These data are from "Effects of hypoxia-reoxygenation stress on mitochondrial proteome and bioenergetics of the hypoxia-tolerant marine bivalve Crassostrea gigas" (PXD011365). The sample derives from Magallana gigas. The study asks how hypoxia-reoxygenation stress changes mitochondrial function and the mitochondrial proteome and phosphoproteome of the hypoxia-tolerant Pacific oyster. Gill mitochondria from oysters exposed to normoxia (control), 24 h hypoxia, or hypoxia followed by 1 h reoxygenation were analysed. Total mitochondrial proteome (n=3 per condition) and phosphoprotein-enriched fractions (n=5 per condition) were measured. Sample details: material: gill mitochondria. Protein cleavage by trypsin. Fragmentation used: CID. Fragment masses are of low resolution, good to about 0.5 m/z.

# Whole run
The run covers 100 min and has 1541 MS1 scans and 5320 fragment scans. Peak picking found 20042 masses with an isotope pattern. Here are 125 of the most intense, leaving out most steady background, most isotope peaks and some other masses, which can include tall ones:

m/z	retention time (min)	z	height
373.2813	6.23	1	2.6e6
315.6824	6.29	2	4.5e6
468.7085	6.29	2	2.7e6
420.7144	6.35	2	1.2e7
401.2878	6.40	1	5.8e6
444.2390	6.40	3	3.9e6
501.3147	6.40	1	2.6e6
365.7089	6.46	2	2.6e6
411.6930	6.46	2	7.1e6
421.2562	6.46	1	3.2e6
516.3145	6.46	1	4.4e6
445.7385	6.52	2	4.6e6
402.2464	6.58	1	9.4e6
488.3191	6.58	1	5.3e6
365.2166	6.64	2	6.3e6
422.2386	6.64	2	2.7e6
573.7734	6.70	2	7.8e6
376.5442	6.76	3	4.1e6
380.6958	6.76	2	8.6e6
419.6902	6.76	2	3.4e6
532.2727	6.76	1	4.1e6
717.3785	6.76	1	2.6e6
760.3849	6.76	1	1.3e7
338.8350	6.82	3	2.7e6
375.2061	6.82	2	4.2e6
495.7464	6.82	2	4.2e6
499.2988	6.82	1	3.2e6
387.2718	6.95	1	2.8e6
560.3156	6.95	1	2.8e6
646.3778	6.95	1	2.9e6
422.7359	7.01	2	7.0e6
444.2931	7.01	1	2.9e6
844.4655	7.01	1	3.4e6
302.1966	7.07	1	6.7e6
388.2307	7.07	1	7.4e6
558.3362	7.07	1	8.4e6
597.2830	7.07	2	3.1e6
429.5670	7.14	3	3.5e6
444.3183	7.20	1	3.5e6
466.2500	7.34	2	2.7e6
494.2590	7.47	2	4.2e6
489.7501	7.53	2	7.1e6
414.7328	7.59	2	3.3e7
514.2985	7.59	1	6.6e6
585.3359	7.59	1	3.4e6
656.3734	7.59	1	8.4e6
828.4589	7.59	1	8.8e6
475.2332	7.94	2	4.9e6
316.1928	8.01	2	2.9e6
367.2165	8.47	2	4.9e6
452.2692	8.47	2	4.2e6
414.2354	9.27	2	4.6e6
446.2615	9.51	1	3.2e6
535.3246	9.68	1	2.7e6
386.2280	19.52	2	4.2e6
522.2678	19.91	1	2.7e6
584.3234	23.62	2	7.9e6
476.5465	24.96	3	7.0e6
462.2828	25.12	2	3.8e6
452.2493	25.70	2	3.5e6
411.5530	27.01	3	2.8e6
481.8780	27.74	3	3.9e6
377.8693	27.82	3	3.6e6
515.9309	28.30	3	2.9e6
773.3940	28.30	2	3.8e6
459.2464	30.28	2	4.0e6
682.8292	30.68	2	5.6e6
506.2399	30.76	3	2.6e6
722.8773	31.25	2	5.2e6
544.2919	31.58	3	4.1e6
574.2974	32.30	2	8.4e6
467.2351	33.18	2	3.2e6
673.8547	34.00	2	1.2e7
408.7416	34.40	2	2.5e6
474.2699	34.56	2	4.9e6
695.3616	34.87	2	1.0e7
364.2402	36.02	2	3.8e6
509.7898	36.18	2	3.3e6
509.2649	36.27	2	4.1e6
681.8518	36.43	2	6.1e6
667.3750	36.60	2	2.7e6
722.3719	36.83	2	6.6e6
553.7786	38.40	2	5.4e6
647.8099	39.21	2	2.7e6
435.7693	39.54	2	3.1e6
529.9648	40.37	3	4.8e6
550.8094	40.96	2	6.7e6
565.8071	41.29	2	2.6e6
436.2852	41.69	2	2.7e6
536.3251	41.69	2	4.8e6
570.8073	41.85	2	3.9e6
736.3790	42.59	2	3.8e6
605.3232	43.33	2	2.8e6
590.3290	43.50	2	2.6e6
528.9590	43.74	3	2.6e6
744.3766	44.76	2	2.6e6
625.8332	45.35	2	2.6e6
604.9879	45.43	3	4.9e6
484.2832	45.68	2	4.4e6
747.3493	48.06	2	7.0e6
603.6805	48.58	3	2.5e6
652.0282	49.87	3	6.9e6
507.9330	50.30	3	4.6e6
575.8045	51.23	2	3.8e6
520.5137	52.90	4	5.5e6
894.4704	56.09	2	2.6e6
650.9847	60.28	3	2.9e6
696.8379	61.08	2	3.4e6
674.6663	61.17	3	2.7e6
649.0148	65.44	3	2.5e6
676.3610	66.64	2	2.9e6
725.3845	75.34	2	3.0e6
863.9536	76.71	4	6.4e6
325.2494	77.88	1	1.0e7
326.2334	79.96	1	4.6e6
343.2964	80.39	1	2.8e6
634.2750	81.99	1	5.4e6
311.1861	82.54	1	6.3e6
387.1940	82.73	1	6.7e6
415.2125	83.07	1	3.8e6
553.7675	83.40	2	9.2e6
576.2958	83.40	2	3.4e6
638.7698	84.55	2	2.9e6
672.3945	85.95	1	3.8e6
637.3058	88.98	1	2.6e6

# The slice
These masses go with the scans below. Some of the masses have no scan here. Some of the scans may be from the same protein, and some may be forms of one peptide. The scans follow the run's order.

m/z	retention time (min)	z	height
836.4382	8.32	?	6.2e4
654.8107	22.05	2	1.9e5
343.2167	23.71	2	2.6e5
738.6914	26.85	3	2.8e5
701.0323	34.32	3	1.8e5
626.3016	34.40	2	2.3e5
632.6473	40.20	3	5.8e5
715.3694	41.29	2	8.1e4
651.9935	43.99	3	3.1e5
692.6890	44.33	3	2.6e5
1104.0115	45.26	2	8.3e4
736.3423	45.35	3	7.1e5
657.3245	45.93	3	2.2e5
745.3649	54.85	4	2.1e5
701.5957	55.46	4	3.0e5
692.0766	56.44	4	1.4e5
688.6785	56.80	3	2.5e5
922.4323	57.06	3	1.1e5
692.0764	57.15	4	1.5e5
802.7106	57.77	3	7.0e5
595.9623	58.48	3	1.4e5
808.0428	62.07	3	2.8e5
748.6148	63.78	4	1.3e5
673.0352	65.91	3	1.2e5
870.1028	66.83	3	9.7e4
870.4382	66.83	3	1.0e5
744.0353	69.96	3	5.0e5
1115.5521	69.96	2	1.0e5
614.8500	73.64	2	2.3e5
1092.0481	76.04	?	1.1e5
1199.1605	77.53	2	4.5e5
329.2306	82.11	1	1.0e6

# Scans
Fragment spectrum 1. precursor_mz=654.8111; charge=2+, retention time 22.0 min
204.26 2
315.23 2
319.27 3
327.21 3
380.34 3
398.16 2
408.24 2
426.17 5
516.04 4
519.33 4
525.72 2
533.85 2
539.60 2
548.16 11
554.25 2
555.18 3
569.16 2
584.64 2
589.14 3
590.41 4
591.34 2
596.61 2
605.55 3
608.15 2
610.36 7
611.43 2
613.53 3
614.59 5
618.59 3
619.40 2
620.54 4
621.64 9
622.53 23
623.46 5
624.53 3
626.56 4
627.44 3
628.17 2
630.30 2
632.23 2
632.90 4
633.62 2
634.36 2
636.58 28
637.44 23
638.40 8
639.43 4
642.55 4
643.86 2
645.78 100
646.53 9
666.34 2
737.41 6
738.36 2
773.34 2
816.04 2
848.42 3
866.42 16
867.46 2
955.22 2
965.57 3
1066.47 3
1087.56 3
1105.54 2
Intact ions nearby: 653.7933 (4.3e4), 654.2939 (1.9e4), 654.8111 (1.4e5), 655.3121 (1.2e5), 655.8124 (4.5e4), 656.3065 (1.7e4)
Peak labels: 204.26 (y2); 319.27 (y3); 327.21 (b3-NH3); 426.17 (b4-NH3); 519.33 (y5); 554.25 (b5-H2O); 555.18 (b5-NH3); 645.78 (p-H2O++); 666.34 (y6); 737.41 (y7); 738.36 (y7 iso1); 773.34 (b7-NH3); 848.42 (y8-H2O); 866.42 (y8); 867.46 (y8 iso1); 965.57 (y9); 1066.47 (y10); 1087.56 (b10-H2O); 1105.54 (b10)
Peptide candidates:
1) QNTVEAM(+15.99)SLDGK (99%)
Protein: EGF-like domain-containing protein (A0A8W8IU15, Magallana gigas)

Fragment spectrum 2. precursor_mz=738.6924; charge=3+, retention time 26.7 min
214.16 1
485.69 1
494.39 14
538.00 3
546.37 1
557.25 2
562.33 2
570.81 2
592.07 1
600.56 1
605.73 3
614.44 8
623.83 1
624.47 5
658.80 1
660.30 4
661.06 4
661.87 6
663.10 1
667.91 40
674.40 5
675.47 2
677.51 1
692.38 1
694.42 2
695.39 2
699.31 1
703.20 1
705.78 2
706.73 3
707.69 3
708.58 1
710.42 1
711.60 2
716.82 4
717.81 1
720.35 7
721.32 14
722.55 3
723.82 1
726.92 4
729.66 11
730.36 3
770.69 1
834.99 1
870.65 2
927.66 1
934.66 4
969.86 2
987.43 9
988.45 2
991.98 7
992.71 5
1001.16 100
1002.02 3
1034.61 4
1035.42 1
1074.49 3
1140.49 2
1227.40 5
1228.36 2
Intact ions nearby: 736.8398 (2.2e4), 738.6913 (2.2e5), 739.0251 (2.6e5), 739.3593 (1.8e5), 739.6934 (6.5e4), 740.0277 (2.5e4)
Peak labels: 494.39 (y9++); 538.00 (y10++); 614.44 (b11++); 667.91 (y18+++); 674.40 (y6); 675.47 (y6 iso1); 870.65 (b16++); 934.66 (b17++); 987.43 (y9); 988.45 (y9 iso1); 991.98 (y18-H2O++); 1001.16 (y18++); 1034.61 (b19++); 1074.49 (y10); 1140.49 (b10); 1227.40 (b11); 1228.36 (b11 iso1)
Peptide candidates:
1) NVPENSEKELSPSEQAQAEK (99%)
Protein: Mitochondrial import receptor subunit TOM70 (A0A8W8KPE4, Magallana gigas)

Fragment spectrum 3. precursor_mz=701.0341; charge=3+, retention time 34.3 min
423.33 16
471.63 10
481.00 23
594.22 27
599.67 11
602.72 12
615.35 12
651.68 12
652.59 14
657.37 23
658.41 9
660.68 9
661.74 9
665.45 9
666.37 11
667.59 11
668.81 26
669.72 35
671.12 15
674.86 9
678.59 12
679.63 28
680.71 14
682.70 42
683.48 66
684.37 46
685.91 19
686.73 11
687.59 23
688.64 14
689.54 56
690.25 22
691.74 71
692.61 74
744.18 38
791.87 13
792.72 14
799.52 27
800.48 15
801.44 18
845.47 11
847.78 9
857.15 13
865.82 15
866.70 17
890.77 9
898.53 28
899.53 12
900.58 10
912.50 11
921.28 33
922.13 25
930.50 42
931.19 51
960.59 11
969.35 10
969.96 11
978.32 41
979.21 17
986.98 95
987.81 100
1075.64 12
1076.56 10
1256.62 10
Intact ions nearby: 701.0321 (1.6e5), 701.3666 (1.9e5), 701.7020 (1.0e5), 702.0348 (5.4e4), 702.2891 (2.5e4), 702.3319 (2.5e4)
Peak labels: 423.33 (y7++); 481.00 (y8++); 602.72 (y10++); 615.35 (b5); 679.63 (b12++); 687.59 (y12++); 744.18 (y13++); 799.52 (b7); 801.44 (y14++); 845.47 (y7); 865.82 (y15++); 898.53 (b8); 899.53 (b8 iso1); 921.28 (b16++); 930.50 (y16++); 960.59 (y8); 978.32 (b17++); 986.98 (y17++); 1075.64 (y9); 1076.56 (y9 iso1); 1256.62 (b11)
Peptide candidates:
1) KLEEDLAVQDDTNQKLNK (99%)
Protein: Myosin heavy chain, non-muscle (CGI_10008717, K1QXX7, Magallana gigas)

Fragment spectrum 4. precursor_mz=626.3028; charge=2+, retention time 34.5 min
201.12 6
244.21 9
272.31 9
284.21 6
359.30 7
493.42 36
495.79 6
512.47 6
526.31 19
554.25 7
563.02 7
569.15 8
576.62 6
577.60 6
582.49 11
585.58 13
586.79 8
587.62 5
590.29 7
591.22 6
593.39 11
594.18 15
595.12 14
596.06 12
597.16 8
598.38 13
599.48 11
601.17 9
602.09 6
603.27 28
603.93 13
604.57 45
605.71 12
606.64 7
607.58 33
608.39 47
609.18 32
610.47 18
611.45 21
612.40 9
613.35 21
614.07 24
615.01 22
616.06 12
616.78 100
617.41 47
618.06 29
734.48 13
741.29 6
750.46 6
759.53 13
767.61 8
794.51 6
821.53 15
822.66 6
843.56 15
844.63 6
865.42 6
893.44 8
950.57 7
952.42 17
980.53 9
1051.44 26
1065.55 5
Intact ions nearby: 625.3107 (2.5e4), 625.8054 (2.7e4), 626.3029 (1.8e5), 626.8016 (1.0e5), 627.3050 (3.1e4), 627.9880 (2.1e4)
Peak labels: 284.21 (b3-H2O); 493.42 (y4); 613.35 (b6-H2O); 617.41 (p-H2O++); 734.48 (y6); 759.53 (b7); 821.53 (y7); 822.66 (y7 iso1); 950.57 (y8); 1065.55 (y9)
Peptide candidates:
1) VSDESIQGNFR (99%)
Protein: Uncharacterized protein (A0A8W8L5Y1, Magallana gigas)

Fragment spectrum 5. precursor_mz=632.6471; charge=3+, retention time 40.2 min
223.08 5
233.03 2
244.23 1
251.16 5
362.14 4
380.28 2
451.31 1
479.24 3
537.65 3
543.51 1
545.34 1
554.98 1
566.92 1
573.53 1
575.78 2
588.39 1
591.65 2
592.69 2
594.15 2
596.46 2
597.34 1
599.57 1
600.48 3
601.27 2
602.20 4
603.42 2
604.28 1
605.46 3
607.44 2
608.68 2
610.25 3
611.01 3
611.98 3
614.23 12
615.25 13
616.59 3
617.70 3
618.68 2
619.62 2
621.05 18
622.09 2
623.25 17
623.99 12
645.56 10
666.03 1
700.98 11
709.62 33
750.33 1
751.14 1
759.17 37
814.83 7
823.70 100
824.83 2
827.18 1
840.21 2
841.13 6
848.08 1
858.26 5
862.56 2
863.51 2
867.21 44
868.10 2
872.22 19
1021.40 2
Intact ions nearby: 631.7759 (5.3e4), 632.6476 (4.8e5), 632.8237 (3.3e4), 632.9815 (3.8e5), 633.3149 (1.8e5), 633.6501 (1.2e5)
Peak labels: 223.08 (a2); 233.03 (b2-H2O); 251.16 (b2); 362.14 (b3-H2O); 380.28 (b3); 479.24 (b4); 537.65 (y9++); 645.56 (y11++); 709.62 (y12++); 759.17 (y13++); 823.70 (y14++); 862.56 (y7); 867.21 (y15++)
Peptide candidates:
1) YSEVQSQLVEEEEKAK (99%)
Protein: Myosin heavy chain, non-muscle (CGI_10008717, K1QXX7, Magallana gigas)

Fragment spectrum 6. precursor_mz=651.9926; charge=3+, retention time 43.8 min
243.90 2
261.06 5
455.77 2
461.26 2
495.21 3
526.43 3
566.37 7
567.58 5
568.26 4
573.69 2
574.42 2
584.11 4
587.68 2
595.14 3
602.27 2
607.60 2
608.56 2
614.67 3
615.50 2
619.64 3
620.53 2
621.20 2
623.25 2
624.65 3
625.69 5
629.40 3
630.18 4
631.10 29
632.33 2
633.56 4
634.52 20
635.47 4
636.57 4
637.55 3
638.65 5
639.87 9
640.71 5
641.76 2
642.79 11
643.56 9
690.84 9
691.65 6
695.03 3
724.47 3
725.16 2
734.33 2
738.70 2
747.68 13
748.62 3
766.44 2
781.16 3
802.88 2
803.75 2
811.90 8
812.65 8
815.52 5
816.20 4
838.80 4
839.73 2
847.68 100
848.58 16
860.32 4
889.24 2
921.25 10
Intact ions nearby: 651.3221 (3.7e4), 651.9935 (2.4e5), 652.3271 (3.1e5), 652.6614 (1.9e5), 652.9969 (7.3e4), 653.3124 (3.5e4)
Peak labels: 261.06 (b2); 461.26 (b4); 495.21 (y4); 526.43 (y9++); 566.37 (y5); 634.52 (y11++); 690.84 (y12++); 695.03 (b12++); 747.68 (y13++); 766.44 (y7); 811.90 (y14++); 847.68 (y15++); 921.25 (y16++)
Peptide candidates:
1) LM(+15.99)AELLTDRESIASNM(+15.99)K (99%)
Protein: Mechanosensory protein 2 (CGI_10014243, K1Q525, Magallana gigas)

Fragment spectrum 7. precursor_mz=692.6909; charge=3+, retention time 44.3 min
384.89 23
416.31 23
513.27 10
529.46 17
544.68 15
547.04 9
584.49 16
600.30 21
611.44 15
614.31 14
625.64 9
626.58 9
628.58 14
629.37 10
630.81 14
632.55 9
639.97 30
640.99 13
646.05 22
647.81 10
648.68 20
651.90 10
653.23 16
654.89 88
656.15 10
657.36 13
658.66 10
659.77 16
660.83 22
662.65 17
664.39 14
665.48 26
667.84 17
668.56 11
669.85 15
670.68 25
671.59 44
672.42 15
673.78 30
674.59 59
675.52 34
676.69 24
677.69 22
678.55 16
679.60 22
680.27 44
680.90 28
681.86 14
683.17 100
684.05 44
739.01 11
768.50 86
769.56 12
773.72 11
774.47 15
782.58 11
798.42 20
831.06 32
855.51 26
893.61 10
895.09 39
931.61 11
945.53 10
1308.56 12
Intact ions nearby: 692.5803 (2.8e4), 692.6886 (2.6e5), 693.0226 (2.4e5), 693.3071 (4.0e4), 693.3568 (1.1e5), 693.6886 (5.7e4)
Peak labels: 384.89 (y7++); 416.31 (y3); 513.27 (b5); 529.46 (y4); 547.04 (b10++); 584.49 (b6); 600.30 (y5); 611.44 (b11++); 639.97 (y11++); 654.89 (b12++); 671.59 (y6); 672.42 (y6 iso1); 739.01 (b14++); 768.50 (y7); 769.56 (y7 iso1); 774.47 (b15++); 782.58 (y14++); 798.42 (b8); 831.06 (b16++); 855.51 (y8); 895.09 (b17++); 945.53 (b9); 1308.56 (b12)
Peptide candidates:
1) ALKEAADVM(+15.99)M(+15.99)ESPAAIQLR (99%)
Protein: Mechanosensory protein 2 (CGI_10014243, K1Q525, Magallana gigas)

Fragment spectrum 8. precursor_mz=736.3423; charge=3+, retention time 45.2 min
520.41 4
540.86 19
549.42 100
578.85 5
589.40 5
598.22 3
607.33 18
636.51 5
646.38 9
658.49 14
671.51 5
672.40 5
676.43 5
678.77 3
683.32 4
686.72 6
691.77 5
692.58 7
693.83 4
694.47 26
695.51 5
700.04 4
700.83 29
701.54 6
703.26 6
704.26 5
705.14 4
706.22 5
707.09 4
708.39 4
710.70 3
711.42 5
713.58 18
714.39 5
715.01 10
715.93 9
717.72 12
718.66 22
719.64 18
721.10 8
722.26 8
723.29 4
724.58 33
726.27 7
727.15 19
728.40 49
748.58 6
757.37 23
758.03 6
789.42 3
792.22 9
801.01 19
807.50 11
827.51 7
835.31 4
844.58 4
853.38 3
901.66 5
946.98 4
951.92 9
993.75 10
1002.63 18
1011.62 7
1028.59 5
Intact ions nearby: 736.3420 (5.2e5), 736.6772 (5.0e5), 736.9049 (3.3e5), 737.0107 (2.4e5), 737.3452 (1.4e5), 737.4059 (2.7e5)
Peak labels: 520.41 (y5); 607.33 (y6); 671.51 (b6); 694.47 (y7); 695.51 (y7 iso1); 700.83 (b12++); 757.37 (b13++); 801.01 (b14++); 807.50 (y8); 951.92 (b17++); 1002.63 (b18++ or y18-H2O++); 1028.59 (b9)
Peptide candidates:
1) NAEAERDELQDELSSNTTGK (99%)
Protein: Myosin heavy chain, non-muscle (CGI_10008717, K1QXX7, Magallana gigas)

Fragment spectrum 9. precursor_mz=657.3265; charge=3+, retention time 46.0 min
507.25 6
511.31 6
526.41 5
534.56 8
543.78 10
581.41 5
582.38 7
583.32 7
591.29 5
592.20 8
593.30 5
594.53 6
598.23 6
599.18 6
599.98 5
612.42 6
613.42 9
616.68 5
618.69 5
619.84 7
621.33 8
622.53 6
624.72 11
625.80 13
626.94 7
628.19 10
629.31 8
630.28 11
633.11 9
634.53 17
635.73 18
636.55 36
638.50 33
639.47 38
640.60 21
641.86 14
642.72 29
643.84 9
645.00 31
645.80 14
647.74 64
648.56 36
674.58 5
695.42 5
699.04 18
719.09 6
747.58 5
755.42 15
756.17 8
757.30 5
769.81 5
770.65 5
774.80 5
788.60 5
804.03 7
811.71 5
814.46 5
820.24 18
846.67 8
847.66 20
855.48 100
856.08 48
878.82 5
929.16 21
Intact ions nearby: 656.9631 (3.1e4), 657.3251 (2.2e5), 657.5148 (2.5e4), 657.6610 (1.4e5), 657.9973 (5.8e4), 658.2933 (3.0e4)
Against scan 6, this peptide measures about 16.00 Da heavier. Moved by the same mass, divided by the ion's charge: that scan's y4 to 511.31, y5 to 582.38, y11++ to 642.72, y12++ to 699.04, y13++ to 755.42.
Peak labels: 511.31 (y4); 582.38 (y5); 638.50 (b11++); 642.72 (y11++); 695.42 (y6); 699.04 (y12++); 755.42 (y13++); 820.24 (y14++); 855.48 (y15++); 929.16 (y16++)
Peptide candidates:
1) LM(+15.99)AELLTDRESIASNM(+31.99)K (85%)
2) something else (15%)
Protein: Mechanosensory protein 2 (CGI_10014243, K1Q525, Magallana gigas)

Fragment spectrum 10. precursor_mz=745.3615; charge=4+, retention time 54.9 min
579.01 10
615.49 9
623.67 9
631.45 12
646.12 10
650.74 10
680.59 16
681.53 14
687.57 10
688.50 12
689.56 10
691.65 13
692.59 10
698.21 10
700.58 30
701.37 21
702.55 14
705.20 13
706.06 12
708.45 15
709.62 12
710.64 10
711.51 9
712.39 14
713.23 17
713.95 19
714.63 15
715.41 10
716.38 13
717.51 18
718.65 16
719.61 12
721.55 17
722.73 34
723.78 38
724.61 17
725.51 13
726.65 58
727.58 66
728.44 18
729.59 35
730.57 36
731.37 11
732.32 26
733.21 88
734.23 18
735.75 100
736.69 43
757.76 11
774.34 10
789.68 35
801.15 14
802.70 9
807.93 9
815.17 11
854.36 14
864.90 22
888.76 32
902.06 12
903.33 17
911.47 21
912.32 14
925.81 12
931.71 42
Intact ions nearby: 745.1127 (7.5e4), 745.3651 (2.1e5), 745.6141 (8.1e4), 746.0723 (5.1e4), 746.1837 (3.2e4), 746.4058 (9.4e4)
Peak labels: 631.45 (y5); 733.21 (y14++); 789.68 (y15++ or y7); 888.76 (y24+++); 902.06 (b16++ or b25+++); 911.47 (y17++); 931.71 (y25+++)
Peptide candidates:
1) N(+0.98)AEAERDELQDELSSNTTGKSALLEEK (60%)
2) NAEAERDELQDELSSN(+0.98)TTGKSALLEEK (10%)
3) NAEAERDELQDELSSNTTGKSALLEEK with an M+1 precursor (10%)
4) something else (20%)
Protein: Myosin heavy chain, non-muscle (CGI_10008717, K1QXX7, Magallana gigas)

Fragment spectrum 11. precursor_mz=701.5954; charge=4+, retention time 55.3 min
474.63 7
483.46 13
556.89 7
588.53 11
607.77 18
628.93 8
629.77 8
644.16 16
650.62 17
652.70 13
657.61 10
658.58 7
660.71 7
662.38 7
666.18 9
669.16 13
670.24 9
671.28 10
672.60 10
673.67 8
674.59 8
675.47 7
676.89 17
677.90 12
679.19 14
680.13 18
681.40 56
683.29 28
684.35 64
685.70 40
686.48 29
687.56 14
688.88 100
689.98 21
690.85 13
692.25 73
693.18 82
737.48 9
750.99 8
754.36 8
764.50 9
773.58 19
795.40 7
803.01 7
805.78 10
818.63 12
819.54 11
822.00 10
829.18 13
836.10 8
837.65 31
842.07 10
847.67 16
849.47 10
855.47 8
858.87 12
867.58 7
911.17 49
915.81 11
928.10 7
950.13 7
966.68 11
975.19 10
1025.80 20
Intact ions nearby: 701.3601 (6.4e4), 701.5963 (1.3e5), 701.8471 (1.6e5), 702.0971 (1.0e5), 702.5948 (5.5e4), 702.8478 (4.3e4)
Peak labels: 684.35 (y17+++); 750.99 (b12++); 754.36 (b6); 773.58 (y13++); 803.01 (y20+++); 837.65 (y14++); 855.47 (b7); 911.17 (y15++); 928.10 (b15-H2O++); 975.19 (y16++); 1025.80 (y17++)
Peptide candidates:
1) QLRDLQTQM(+15.99)QELQEDLDAEKEAR (90%)
Protein: Myosin heavy chain, non-muscle (CGI_10008717, K1QXX7, Magallana gigas)

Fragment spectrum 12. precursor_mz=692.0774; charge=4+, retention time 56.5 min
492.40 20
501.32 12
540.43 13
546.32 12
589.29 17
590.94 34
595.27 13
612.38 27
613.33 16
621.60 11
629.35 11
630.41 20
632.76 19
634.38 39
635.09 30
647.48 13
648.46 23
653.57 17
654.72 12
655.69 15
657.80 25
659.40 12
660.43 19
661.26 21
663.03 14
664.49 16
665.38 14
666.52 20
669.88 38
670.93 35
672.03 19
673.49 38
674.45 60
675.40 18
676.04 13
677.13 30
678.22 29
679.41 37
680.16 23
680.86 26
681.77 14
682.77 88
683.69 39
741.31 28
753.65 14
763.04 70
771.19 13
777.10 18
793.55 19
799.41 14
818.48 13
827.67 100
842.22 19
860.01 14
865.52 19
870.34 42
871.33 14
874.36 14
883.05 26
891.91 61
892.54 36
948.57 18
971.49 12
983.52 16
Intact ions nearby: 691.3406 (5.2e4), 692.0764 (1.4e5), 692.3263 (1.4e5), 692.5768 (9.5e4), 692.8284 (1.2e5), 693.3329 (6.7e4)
Peak labels: 590.94 (y10++); 612.38 (b5); 634.38 (y11++); 741.31 (b6); 763.04 (y13++); 827.67 (y14++); 870.34 (b7); 871.33 (b7 iso1); 891.91 (y15++); 948.57 (y16++); 983.52 (b8)
Peptide candidates:
1) IQQLEEELEEEQSNSEM(+15.99)LTDKAR (90%)
Protein: Myosin heavy chain, non-muscle (CGI_10008717, K1QXX7, Magallana gigas)

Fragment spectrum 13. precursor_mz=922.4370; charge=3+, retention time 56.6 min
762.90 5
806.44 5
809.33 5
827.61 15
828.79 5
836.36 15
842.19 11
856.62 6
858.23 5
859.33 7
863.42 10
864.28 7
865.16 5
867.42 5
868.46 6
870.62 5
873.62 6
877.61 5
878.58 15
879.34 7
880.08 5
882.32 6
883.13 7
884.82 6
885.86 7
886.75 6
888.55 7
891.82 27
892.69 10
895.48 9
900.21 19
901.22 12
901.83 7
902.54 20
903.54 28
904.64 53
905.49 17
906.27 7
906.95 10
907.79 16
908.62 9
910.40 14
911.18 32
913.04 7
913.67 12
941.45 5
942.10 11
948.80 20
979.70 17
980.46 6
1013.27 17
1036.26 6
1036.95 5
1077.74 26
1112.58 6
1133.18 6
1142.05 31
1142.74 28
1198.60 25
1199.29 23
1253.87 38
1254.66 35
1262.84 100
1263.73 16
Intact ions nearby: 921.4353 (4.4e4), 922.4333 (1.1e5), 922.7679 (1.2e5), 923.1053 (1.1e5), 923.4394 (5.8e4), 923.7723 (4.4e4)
The same neutral mass as scan 12, at another charge and at about the same time. Recurring here: that scan's y13++, y14++, y15++ and y16++.
Peak labels: 762.90 (y13++); 827.61 (y14++); 891.82 (y15++); 948.80 (y16++); 1013.27 (y17++); 1077.74 (y18++); 1112.58 (b9); 1142.05 (y19++); 1198.60 (y20++); 1262.84 (y21++)
Peptide candidates:
1) IQQLEEELEEEQSNSEM(+15.99)LTDKAR (90%)
Protein: Myosin heavy chain, non-muscle (CGI_10008717, K1QXX7, Magallana gigas)

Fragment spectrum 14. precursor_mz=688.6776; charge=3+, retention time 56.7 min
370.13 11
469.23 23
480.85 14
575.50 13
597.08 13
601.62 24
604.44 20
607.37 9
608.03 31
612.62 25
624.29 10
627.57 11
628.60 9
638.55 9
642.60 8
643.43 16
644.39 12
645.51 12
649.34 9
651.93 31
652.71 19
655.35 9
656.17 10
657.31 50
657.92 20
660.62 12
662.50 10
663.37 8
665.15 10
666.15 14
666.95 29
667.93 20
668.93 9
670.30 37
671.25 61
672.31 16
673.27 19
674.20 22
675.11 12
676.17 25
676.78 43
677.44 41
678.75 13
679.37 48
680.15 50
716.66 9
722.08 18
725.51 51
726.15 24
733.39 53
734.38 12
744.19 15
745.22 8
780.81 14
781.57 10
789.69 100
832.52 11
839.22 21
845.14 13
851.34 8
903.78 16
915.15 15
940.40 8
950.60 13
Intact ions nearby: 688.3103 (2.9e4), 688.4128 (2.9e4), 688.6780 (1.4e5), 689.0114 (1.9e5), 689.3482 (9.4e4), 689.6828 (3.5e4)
Peak labels: 370.13 (b3-H2O); 469.23 (b4-H2O); 480.85 (y9++); 601.62 (y11++); 604.44 (y6); 608.03 (b10-H2O++); 642.60 (y12-H2O++); 651.93 (y12++); 725.51 (y13++); 733.39 (y7); 734.38 (y7 iso1); 789.69 (y14++); 832.52 (y8); 839.22 (y15++); 903.78 (y16++)
Peptide candidates:
1) EEEVQFTLQKVEEEGAAK (99%)
Protein: Myosin heavy chain, non-muscle (CGI_10008717, K1QXX7, Magallana gigas)

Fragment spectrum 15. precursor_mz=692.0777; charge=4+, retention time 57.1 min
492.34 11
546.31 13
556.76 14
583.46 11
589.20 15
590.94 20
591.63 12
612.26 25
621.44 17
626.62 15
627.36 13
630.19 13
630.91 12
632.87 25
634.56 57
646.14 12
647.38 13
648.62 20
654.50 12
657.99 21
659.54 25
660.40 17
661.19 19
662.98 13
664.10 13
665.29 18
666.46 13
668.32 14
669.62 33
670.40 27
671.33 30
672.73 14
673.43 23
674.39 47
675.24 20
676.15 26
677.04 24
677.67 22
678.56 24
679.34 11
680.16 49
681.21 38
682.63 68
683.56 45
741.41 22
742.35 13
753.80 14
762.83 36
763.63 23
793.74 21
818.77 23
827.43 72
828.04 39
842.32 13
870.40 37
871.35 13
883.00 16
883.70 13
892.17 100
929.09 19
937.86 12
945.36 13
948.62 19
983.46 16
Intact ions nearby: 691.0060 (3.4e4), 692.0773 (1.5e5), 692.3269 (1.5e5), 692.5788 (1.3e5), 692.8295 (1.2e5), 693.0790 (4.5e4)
The same precursor as scan 12. Shared peaks include scan 12's b6, b7, b8, y11++, y13++, y14++, y15++ and y16++.
Peak labels: 612.26 (b5); 634.56 (y11++); 741.41 (b6); 742.35 (b6 iso1); 762.83 (y13++); 827.43 (y14++); 870.40 (b7); 871.35 (b7 iso1); 892.17 (y15++); 948.62 (y16++); 983.46 (b8)
Peptide candidates:
1) IQQLEEELEEEQSNSEM(+15.99)LTDKAR (90%)
Protein: Myosin heavy chain, non-muscle (CGI_10008717, K1QXX7, Magallana gigas)

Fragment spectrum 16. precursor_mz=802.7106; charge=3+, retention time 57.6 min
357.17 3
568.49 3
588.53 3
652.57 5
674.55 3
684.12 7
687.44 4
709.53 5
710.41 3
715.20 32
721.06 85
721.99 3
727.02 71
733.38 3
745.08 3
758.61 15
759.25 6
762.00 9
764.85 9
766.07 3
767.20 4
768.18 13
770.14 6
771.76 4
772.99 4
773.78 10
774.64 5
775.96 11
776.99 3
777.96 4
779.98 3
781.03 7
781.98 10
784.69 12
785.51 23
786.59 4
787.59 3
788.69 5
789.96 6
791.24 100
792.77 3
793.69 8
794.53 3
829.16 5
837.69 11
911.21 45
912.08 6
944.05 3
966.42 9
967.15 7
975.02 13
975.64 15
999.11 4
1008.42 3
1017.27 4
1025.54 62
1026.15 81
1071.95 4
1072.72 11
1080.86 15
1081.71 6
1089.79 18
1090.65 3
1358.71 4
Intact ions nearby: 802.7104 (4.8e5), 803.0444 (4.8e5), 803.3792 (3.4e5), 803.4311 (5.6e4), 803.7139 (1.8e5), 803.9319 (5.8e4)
Relative to scan 11, this peptide measures about 397.24 Da lighter. Recurring here: that scan's y13++, y14++, y15++, y16++ and y17++.
Peak labels: 588.53 (y10++); 652.57 (y11++); 715.20 (b6-H2O); 727.02 (y18+++); 733.38 (b6); 758.61 (y19-H2O+++); 773.78 (y13++); 837.69 (y14++); 911.21 (y15++); 966.42 (y16-NH3++ or y16-H2O++); 975.02 (y16++); 1025.54 (y17++); 1080.86 (b18++ or y18-H2O++); 1089.79 (y18++)
Peptide candidates:
1) DLQTQM(+15.99)QELQEDLDAEKEAR (90%)
Protein: Myosin heavy chain, non-muscle (CGI_10008717, K1QXX7, Magallana gigas)

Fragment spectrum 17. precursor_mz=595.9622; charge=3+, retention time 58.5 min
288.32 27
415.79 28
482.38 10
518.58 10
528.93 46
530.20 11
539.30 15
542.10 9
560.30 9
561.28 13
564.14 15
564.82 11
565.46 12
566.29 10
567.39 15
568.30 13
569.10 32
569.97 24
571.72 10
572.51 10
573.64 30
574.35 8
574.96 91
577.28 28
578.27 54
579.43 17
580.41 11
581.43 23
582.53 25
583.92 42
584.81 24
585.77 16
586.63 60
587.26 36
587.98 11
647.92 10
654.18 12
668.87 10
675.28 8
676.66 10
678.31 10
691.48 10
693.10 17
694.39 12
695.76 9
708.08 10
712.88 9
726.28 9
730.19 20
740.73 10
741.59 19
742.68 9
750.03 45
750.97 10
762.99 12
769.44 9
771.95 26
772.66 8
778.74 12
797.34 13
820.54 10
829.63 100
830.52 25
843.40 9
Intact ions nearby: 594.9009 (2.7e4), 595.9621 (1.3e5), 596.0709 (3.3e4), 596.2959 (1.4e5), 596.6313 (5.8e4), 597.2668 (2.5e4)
Peak labels: 288.32 (y2); 528.93 (y8++); 564.14 (y4); 586.63 (y9++); 730.19 (b6); 750.03 (b12++); 771.95 (y12++); 829.63 (y13++); 843.40 (b7)
Peptide candidates:
1) KDELEDILHEM(+15.99)EIR (99%)
Protein: Myosin heavy chain, non-muscle (CGI_10008717, K1QXX7, Magallana gigas)

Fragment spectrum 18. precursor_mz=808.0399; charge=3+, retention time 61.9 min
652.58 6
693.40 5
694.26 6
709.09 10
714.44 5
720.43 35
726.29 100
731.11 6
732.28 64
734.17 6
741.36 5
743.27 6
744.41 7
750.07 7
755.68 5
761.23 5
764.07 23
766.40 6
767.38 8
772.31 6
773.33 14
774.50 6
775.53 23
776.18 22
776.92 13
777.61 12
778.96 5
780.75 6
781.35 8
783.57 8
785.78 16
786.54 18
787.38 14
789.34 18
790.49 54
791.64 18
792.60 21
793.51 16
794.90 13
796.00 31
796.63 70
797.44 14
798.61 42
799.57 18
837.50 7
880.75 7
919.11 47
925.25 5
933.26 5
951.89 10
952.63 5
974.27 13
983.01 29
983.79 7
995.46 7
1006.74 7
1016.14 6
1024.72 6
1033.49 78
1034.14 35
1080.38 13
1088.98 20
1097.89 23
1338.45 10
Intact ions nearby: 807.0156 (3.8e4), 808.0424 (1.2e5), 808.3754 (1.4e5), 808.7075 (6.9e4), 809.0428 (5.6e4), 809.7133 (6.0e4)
Compared with scan 16, the neutral mass is about 15.99 Da heavier. Shared peaks include that scan's y11++, y13++ and y14++. Moved by the same mass, divided by the ion's charge: scan 16's y15++ to 919.11, y16++ to 983.01, y17++ to 1033.49, y18++ to 1097.89.
Peak labels: 652.58 (y11++); 709.09 (y12++); 732.28 (y18+++ or b6-NH3); 773.33 (y13++); 837.50 (y14++); 919.11 (y15++); 983.01 (y16++); 1033.49 (y17++); 1097.89 (y18++)
Peptide candidates:
1) DLQTQM(+31.99)QELQEDLDAEKEAR (90%)
Protein: Myosin heavy chain, non-muscle (CGI_10008717, K1QXX7, Magallana gigas)

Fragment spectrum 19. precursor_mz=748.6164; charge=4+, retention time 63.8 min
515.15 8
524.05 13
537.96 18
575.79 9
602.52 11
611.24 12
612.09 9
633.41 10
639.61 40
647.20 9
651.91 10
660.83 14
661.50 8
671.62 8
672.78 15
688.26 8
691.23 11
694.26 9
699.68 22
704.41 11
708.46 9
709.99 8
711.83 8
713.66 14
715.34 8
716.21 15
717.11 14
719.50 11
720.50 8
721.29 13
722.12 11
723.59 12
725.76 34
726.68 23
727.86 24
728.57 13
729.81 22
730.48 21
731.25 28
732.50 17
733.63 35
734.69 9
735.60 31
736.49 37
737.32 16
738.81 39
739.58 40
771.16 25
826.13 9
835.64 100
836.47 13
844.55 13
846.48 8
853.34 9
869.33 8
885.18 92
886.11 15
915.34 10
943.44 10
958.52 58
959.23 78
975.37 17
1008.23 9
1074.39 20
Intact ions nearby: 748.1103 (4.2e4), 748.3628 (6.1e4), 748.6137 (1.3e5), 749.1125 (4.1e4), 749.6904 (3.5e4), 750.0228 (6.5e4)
Peak labels: 515.15 (b5); 611.24 (b11++); 639.61 (y16+++); 660.83 (b12++); 725.76 (b13++); 731.25 (b7); 835.64 (y14++); 885.18 (y15++); 958.52 (y16++); 975.37 (b9); 1008.23 (y17++); 1074.39 (b10)
Peptide candidates:
1) SGKELSEDEVFVEDPSELEGKEVYFK with an M+2 precursor (90%)
Protein: Kinesin-like protein 6 (A0A8W8N6P7, Magallana gigas)

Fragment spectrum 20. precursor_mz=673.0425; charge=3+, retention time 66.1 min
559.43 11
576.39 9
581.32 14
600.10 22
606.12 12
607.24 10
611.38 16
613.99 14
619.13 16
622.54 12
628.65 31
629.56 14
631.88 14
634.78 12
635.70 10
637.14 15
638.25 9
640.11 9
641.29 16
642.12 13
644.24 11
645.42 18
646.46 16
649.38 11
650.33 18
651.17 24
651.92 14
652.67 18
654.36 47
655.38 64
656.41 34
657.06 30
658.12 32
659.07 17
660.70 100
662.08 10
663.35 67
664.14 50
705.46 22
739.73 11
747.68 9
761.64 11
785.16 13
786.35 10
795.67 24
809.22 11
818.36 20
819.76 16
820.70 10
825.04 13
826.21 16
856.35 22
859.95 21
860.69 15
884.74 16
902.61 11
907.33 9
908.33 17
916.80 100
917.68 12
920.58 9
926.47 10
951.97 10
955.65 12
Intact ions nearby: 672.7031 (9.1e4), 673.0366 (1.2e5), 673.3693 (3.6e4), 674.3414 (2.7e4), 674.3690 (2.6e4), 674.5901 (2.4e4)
Peak labels: 576.39 (y5); 581.32 (y10++); 600.10 (b11++); 705.46 (y6); 785.16 (b14++); 795.67 (y14++); 818.36 (y7); 859.95 (y15++); 916.80 (y16++); 951.97 (y17++)
Peptide candidates:
1) LALELESVSKQLEQAETK with an M+1 precursor (90%)
Protein: Myosin heavy chain, non-muscle (CGI_10008717, K1QXX7, Magallana gigas)

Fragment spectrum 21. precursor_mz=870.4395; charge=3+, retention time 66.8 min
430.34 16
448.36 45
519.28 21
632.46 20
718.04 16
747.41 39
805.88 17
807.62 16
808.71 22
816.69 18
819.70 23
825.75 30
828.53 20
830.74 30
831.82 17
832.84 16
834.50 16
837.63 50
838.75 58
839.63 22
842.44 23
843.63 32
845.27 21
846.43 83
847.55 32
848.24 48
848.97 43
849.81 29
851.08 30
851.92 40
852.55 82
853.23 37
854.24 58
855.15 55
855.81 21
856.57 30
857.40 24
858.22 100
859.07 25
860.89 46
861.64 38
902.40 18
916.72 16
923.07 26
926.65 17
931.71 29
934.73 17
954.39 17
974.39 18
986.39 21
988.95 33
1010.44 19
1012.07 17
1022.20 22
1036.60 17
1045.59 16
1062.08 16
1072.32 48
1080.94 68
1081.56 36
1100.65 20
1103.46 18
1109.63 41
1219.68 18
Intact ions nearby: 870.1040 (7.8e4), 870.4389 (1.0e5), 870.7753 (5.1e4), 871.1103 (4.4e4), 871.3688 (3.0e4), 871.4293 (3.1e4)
Peak labels: 430.34 (y4-H2O); 448.36 (y4); 519.28 (y5); 632.46 (y6); 718.04 (b14++); 747.41 (y7); 825.75 (b16++); 828.53 (y8-H2O); 846.43 (y8); 847.55 (y8 iso1); 931.71 (b18++); 988.95 (b19++); 1010.44 (y19++); 1036.60 (b20-H2O++); 1045.59 (b20++); 1080.94 (b21++); 1109.63 (b22++)
Peptide candidates:
1) FQNAAGEDTTKTAVTNLVDLAGSER with an M+1 precursor (85%)
2) something else (15%)
Protein: Kinesin-like protein 6 (A0A8W8N6P7, Magallana gigas)

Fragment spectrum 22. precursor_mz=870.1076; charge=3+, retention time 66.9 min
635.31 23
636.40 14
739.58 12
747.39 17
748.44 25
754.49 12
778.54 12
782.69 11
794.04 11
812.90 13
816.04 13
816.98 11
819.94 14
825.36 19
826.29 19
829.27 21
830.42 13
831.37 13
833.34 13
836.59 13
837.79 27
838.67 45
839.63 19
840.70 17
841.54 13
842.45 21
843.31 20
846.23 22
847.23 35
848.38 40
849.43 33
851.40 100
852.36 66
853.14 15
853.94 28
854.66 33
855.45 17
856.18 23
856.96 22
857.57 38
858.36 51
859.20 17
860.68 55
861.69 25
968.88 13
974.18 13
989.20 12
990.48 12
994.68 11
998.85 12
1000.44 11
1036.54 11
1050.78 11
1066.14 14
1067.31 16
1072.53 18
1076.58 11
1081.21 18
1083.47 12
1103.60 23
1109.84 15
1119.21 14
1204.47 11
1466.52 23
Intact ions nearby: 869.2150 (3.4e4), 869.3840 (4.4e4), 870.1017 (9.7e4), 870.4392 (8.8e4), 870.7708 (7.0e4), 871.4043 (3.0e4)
Peak labels: 1076.58 (y22++ or b23++)
Peptide candidates:
1) (-17.03)-QGNSSTPTGVKTVPEAGSKGTPSGQPR (50%)
2) something else (50%)
Protein: CAF1B/HIR1 beta-propeller domain-containing protein (A0A8W8JFG2, Magallana gigas), if the peptide is right

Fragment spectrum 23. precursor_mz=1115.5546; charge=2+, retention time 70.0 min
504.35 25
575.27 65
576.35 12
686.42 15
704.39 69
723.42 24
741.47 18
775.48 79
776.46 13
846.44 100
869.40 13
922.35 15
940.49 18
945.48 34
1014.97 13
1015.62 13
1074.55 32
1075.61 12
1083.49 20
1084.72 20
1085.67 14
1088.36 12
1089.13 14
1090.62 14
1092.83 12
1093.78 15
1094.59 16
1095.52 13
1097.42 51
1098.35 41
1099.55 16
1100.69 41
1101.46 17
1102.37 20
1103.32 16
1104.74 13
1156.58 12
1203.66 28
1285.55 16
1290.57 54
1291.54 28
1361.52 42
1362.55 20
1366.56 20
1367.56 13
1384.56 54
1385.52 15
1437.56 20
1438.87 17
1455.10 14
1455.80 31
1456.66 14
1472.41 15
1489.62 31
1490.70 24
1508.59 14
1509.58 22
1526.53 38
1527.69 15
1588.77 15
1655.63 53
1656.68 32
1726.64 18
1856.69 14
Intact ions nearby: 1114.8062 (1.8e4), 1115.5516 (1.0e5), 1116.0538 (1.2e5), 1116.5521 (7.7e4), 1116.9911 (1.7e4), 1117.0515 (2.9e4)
Peak labels: 504.35 (y4); 575.27 (y5); 576.35 (y5 iso1); 686.42 (y6-H2O); 704.39 (y6); 723.42 (b7-H2O); 741.47 (b7); 775.48 (y7); 776.46 (y7 iso1); 846.44 (y8); 869.40 (b8); 922.35 (b9-H2O); 940.49 (b9); 945.48 (y9); 1015.62 (y19++); 1074.55 (y10); 1075.61 (y10 iso1); 1156.58 (b11); 1203.66 (y11); 1285.55 (b12); 1290.57 (y12); 1291.54 (y12 iso1); 1361.52 (y13); 1362.55 (y13 iso1); 1366.56 (b13-H2O); 1367.56 (b13-H2O iso1); 1384.56 (b13); 1385.52 (b13 iso1); 1438.87 (b14-NH3); 1455.80 (b14); 1456.66 (b14 iso1); 1489.62 (y14); 1490.70 (y14 iso1); 1588.77 (y15); 1655.63 (b16); 1656.68 (b16 iso1)
Peptide candidates:
1) SILAEQVQASEEVAAEAEEAR (99%)
Protein: Myosin heavy chain, non-muscle (CGI_10008717, K1QXX7, Magallana gigas)

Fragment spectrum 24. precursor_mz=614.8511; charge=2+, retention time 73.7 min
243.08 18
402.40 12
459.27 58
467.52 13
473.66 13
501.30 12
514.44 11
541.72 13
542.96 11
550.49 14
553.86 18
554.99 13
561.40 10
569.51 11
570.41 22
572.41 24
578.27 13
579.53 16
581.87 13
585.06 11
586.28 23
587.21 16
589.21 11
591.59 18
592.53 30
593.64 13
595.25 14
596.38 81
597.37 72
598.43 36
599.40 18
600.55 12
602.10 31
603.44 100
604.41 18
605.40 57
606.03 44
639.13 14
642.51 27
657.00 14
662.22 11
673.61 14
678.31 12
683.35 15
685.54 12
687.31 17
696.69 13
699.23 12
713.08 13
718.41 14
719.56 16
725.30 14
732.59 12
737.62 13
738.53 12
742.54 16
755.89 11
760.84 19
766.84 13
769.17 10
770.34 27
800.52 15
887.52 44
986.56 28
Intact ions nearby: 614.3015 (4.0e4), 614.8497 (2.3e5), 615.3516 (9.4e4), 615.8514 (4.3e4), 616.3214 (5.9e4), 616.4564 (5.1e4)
Peak labels: 243.08 (b2); 459.27 (y4); 572.41 (y5); 605.40 (p-H2O++); 685.54 (y6); 770.34 (b7); 800.52 (y7); 887.52 (y8); 986.56 (y9)
Peptide candidates:
1) IEVSDLLGLNR (99%)
Protein: EGF-like domain-containing protein (A0A8W8IU15, Magallana gigas)

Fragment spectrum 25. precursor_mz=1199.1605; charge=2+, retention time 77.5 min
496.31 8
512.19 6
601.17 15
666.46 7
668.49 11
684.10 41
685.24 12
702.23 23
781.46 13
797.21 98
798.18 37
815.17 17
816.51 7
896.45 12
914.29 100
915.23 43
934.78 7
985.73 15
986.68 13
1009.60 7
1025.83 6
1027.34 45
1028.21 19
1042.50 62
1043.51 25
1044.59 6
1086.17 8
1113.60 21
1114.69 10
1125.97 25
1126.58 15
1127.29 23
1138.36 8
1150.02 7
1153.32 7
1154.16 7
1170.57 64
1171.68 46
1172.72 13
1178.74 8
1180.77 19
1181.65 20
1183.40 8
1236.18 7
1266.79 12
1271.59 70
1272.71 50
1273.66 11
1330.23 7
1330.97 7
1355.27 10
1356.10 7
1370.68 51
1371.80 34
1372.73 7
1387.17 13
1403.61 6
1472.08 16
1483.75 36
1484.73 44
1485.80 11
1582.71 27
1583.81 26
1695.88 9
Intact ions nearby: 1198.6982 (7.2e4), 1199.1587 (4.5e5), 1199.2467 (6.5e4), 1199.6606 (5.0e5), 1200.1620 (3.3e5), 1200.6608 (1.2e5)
Peak labels: 496.31 (y4); 512.19 (b5-H2O); 601.17 (b6); 668.49 (y6); 684.10 (b7-H2O); 685.24 (b7-H2O iso1); 702.23 (b7); 781.46 (y7); 797.21 (b8-H2O); 798.18 (b8-H2O iso1); 815.17 (b8); 896.45 (b9-H2O); 914.29 (b9); 915.23 (b9 iso1); 1009.60 (b10-H2O); 1027.34 (b10); 1028.21 (b10 iso1); 1042.50 (y10); 1043.51 (y10 iso1); 1113.60 (y11); 1114.69 (y11 iso1); 1125.97 (b23++); 1126.58 (b11); 1170.57 (y12); 1171.68 (y12 iso1); 1271.59 (y13); 1272.71 (y13 iso1); 1370.68 (y14); 1371.80 (y14 iso1); 1483.75 (y15); 1582.71 (y16); 1583.81 (y16 iso1); 1695.88 (y17)
Peptide candidates:
1) (+42.01)-AEATDATLVLVTGAGGFIATHIVK (99%)
Protein: NAD-dependent epimerase/dehydratase domain-containing protein (A0A8W8IFN0, Magallana gigas)

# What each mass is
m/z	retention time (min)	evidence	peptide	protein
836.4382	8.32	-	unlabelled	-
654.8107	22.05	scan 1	QNTVEAM(+15.99)SLDGK	EGF-like domain-containing protein (A0A8W8IU15)
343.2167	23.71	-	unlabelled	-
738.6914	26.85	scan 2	NVPENSEKELSPSEQAQAEK	Mitochondrial import receptor subunit TOM70 (A0A8W8KPE4)
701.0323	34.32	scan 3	KLEEDLAVQDDTNQKLNK	Myosin heavy chain, non-muscle (K1QXX7)
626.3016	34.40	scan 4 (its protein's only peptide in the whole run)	VSDESIQGNFR	Uncharacterized protein (A0A8W8L5Y1) (rests on one peptide)
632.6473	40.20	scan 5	YSEVQSQLVEEEEKAK	Myosin heavy chain, non-muscle (K1QXX7)
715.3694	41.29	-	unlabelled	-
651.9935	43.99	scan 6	LM(+15.99)AELLTDRESIASNM(+15.99)K	Mechanosensory protein 2 (K1Q525)
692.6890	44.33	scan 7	ALKEAADVM(+15.99)M(+15.99)ESPAAIQLR	Mechanosensory protein 2 (K1Q525)
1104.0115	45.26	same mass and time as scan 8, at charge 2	NAEAERDELQDELSSNTTGK	Myosin heavy chain, non-muscle (K1QXX7)
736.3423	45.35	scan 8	NAEAERDELQDELSSNTTGK	Myosin heavy chain, non-muscle (K1QXX7)
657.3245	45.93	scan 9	LM(+15.99)AELLTDRESIASNM(+31.99)K	Mechanosensory protein 2 (K1Q525)
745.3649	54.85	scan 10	N(+0.98)AEAERDELQDELSSNTTGKSALLEEK (modification uncertain)	Myosin heavy chain, non-muscle (K1QXX7)
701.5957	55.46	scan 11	QLRDLQTQM(+15.99)QELQEDLDAEKEAR	Myosin heavy chain, non-muscle (K1QXX7)
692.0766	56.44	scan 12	IQQLEEELEEEQSNSEM(+15.99)LTDKAR	Myosin heavy chain, non-muscle (K1QXX7)
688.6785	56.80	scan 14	EEEVQFTLQKVEEEGAAK	Myosin heavy chain, non-muscle (K1QXX7)
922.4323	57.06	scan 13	IQQLEEELEEEQSNSEM(+15.99)LTDKAR	Myosin heavy chain, non-muscle (K1QXX7)
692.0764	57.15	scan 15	IQQLEEELEEEQSNSEM(+15.99)LTDKAR	Myosin heavy chain, non-muscle (K1QXX7)
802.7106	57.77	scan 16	DLQTQM(+15.99)QELQEDLDAEKEAR	Myosin heavy chain, non-muscle (K1QXX7)
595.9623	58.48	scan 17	KDELEDILHEM(+15.99)EIR	Myosin heavy chain, non-muscle (K1QXX7)
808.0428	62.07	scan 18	DLQTQM(+31.99)QELQEDLDAEKEAR	Myosin heavy chain, non-muscle (K1QXX7)
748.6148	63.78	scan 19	SGKELSEDEVFVEDPSELEGKEVYFK with an M+2 precursor	Kinesin-like protein 6 (A0A8W8N6P7)
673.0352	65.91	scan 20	LALELESVSKQLEQAETK with an M+1 precursor	Myosin heavy chain, non-muscle (K1QXX7)
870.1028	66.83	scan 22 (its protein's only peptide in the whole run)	(-17.03)-QGNSSTPTGVKTVPEAGSKGTPSGQPR (only a guess)	CAF1B/HIR1 beta-propeller domain-containing protein (A0A8W8JFG2), if the peptide is right (rests on one peptide)
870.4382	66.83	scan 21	FQNAAGEDTTKTAVTNLVDLAGSER with an M+1 precursor	Kinesin-like protein 6 (A0A8W8N6P7)
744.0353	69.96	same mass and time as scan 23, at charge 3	SILAEQVQASEEVAAEAEEAR	Myosin heavy chain, non-muscle (K1QXX7)
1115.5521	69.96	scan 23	SILAEQVQASEEVAAEAEEAR	Myosin heavy chain, non-muscle (K1QXX7)
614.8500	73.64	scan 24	IEVSDLLGLNR	EGF-like domain-containing protein (A0A8W8IU15)
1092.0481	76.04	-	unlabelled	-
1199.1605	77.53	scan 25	(+42.01)-AEATDATLVLVTGAGGFIATHIVK	NAD-dependent epimerase/dehydratase domain-containing protein (A0A8W8IFN0)
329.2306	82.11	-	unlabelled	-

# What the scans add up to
- Scans 1 and 24: 2 peptides of EGF-like domain-containing protein (A0A8W8IU15, Magallana gigas). These scans cover residues 187-197 and 857-868 of its 1091 residues.
- Scans 3, 5, 8, 10, 11, 12, 13, 14, 15, 16, 17, 18, 20 and 23: 11 peptides of Myosin heavy chain, non-muscle (CGI_10008717, K1QXX7, Magallana gigas). These scans cover residues 654-674, 681-694, 746-763, 772-787, 853-870, 876-898, 1049-1066, 1469-1495 and 1502-1524 of its 1727 residues.
- Scans 6, 7 and 9: 2 peptides of Mechanosensory protein 2 (CGI_10014243, K1Q525, Magallana gigas). These scans cover residues 133-149 and 207-225 of its 355 residues.
- Scans 19 and 21: 2 peptides of Kinesin-like protein 6 (A0A8W8N6P7, Magallana gigas). These scans cover residues 215-239 and 726-751 of its 1036 residues.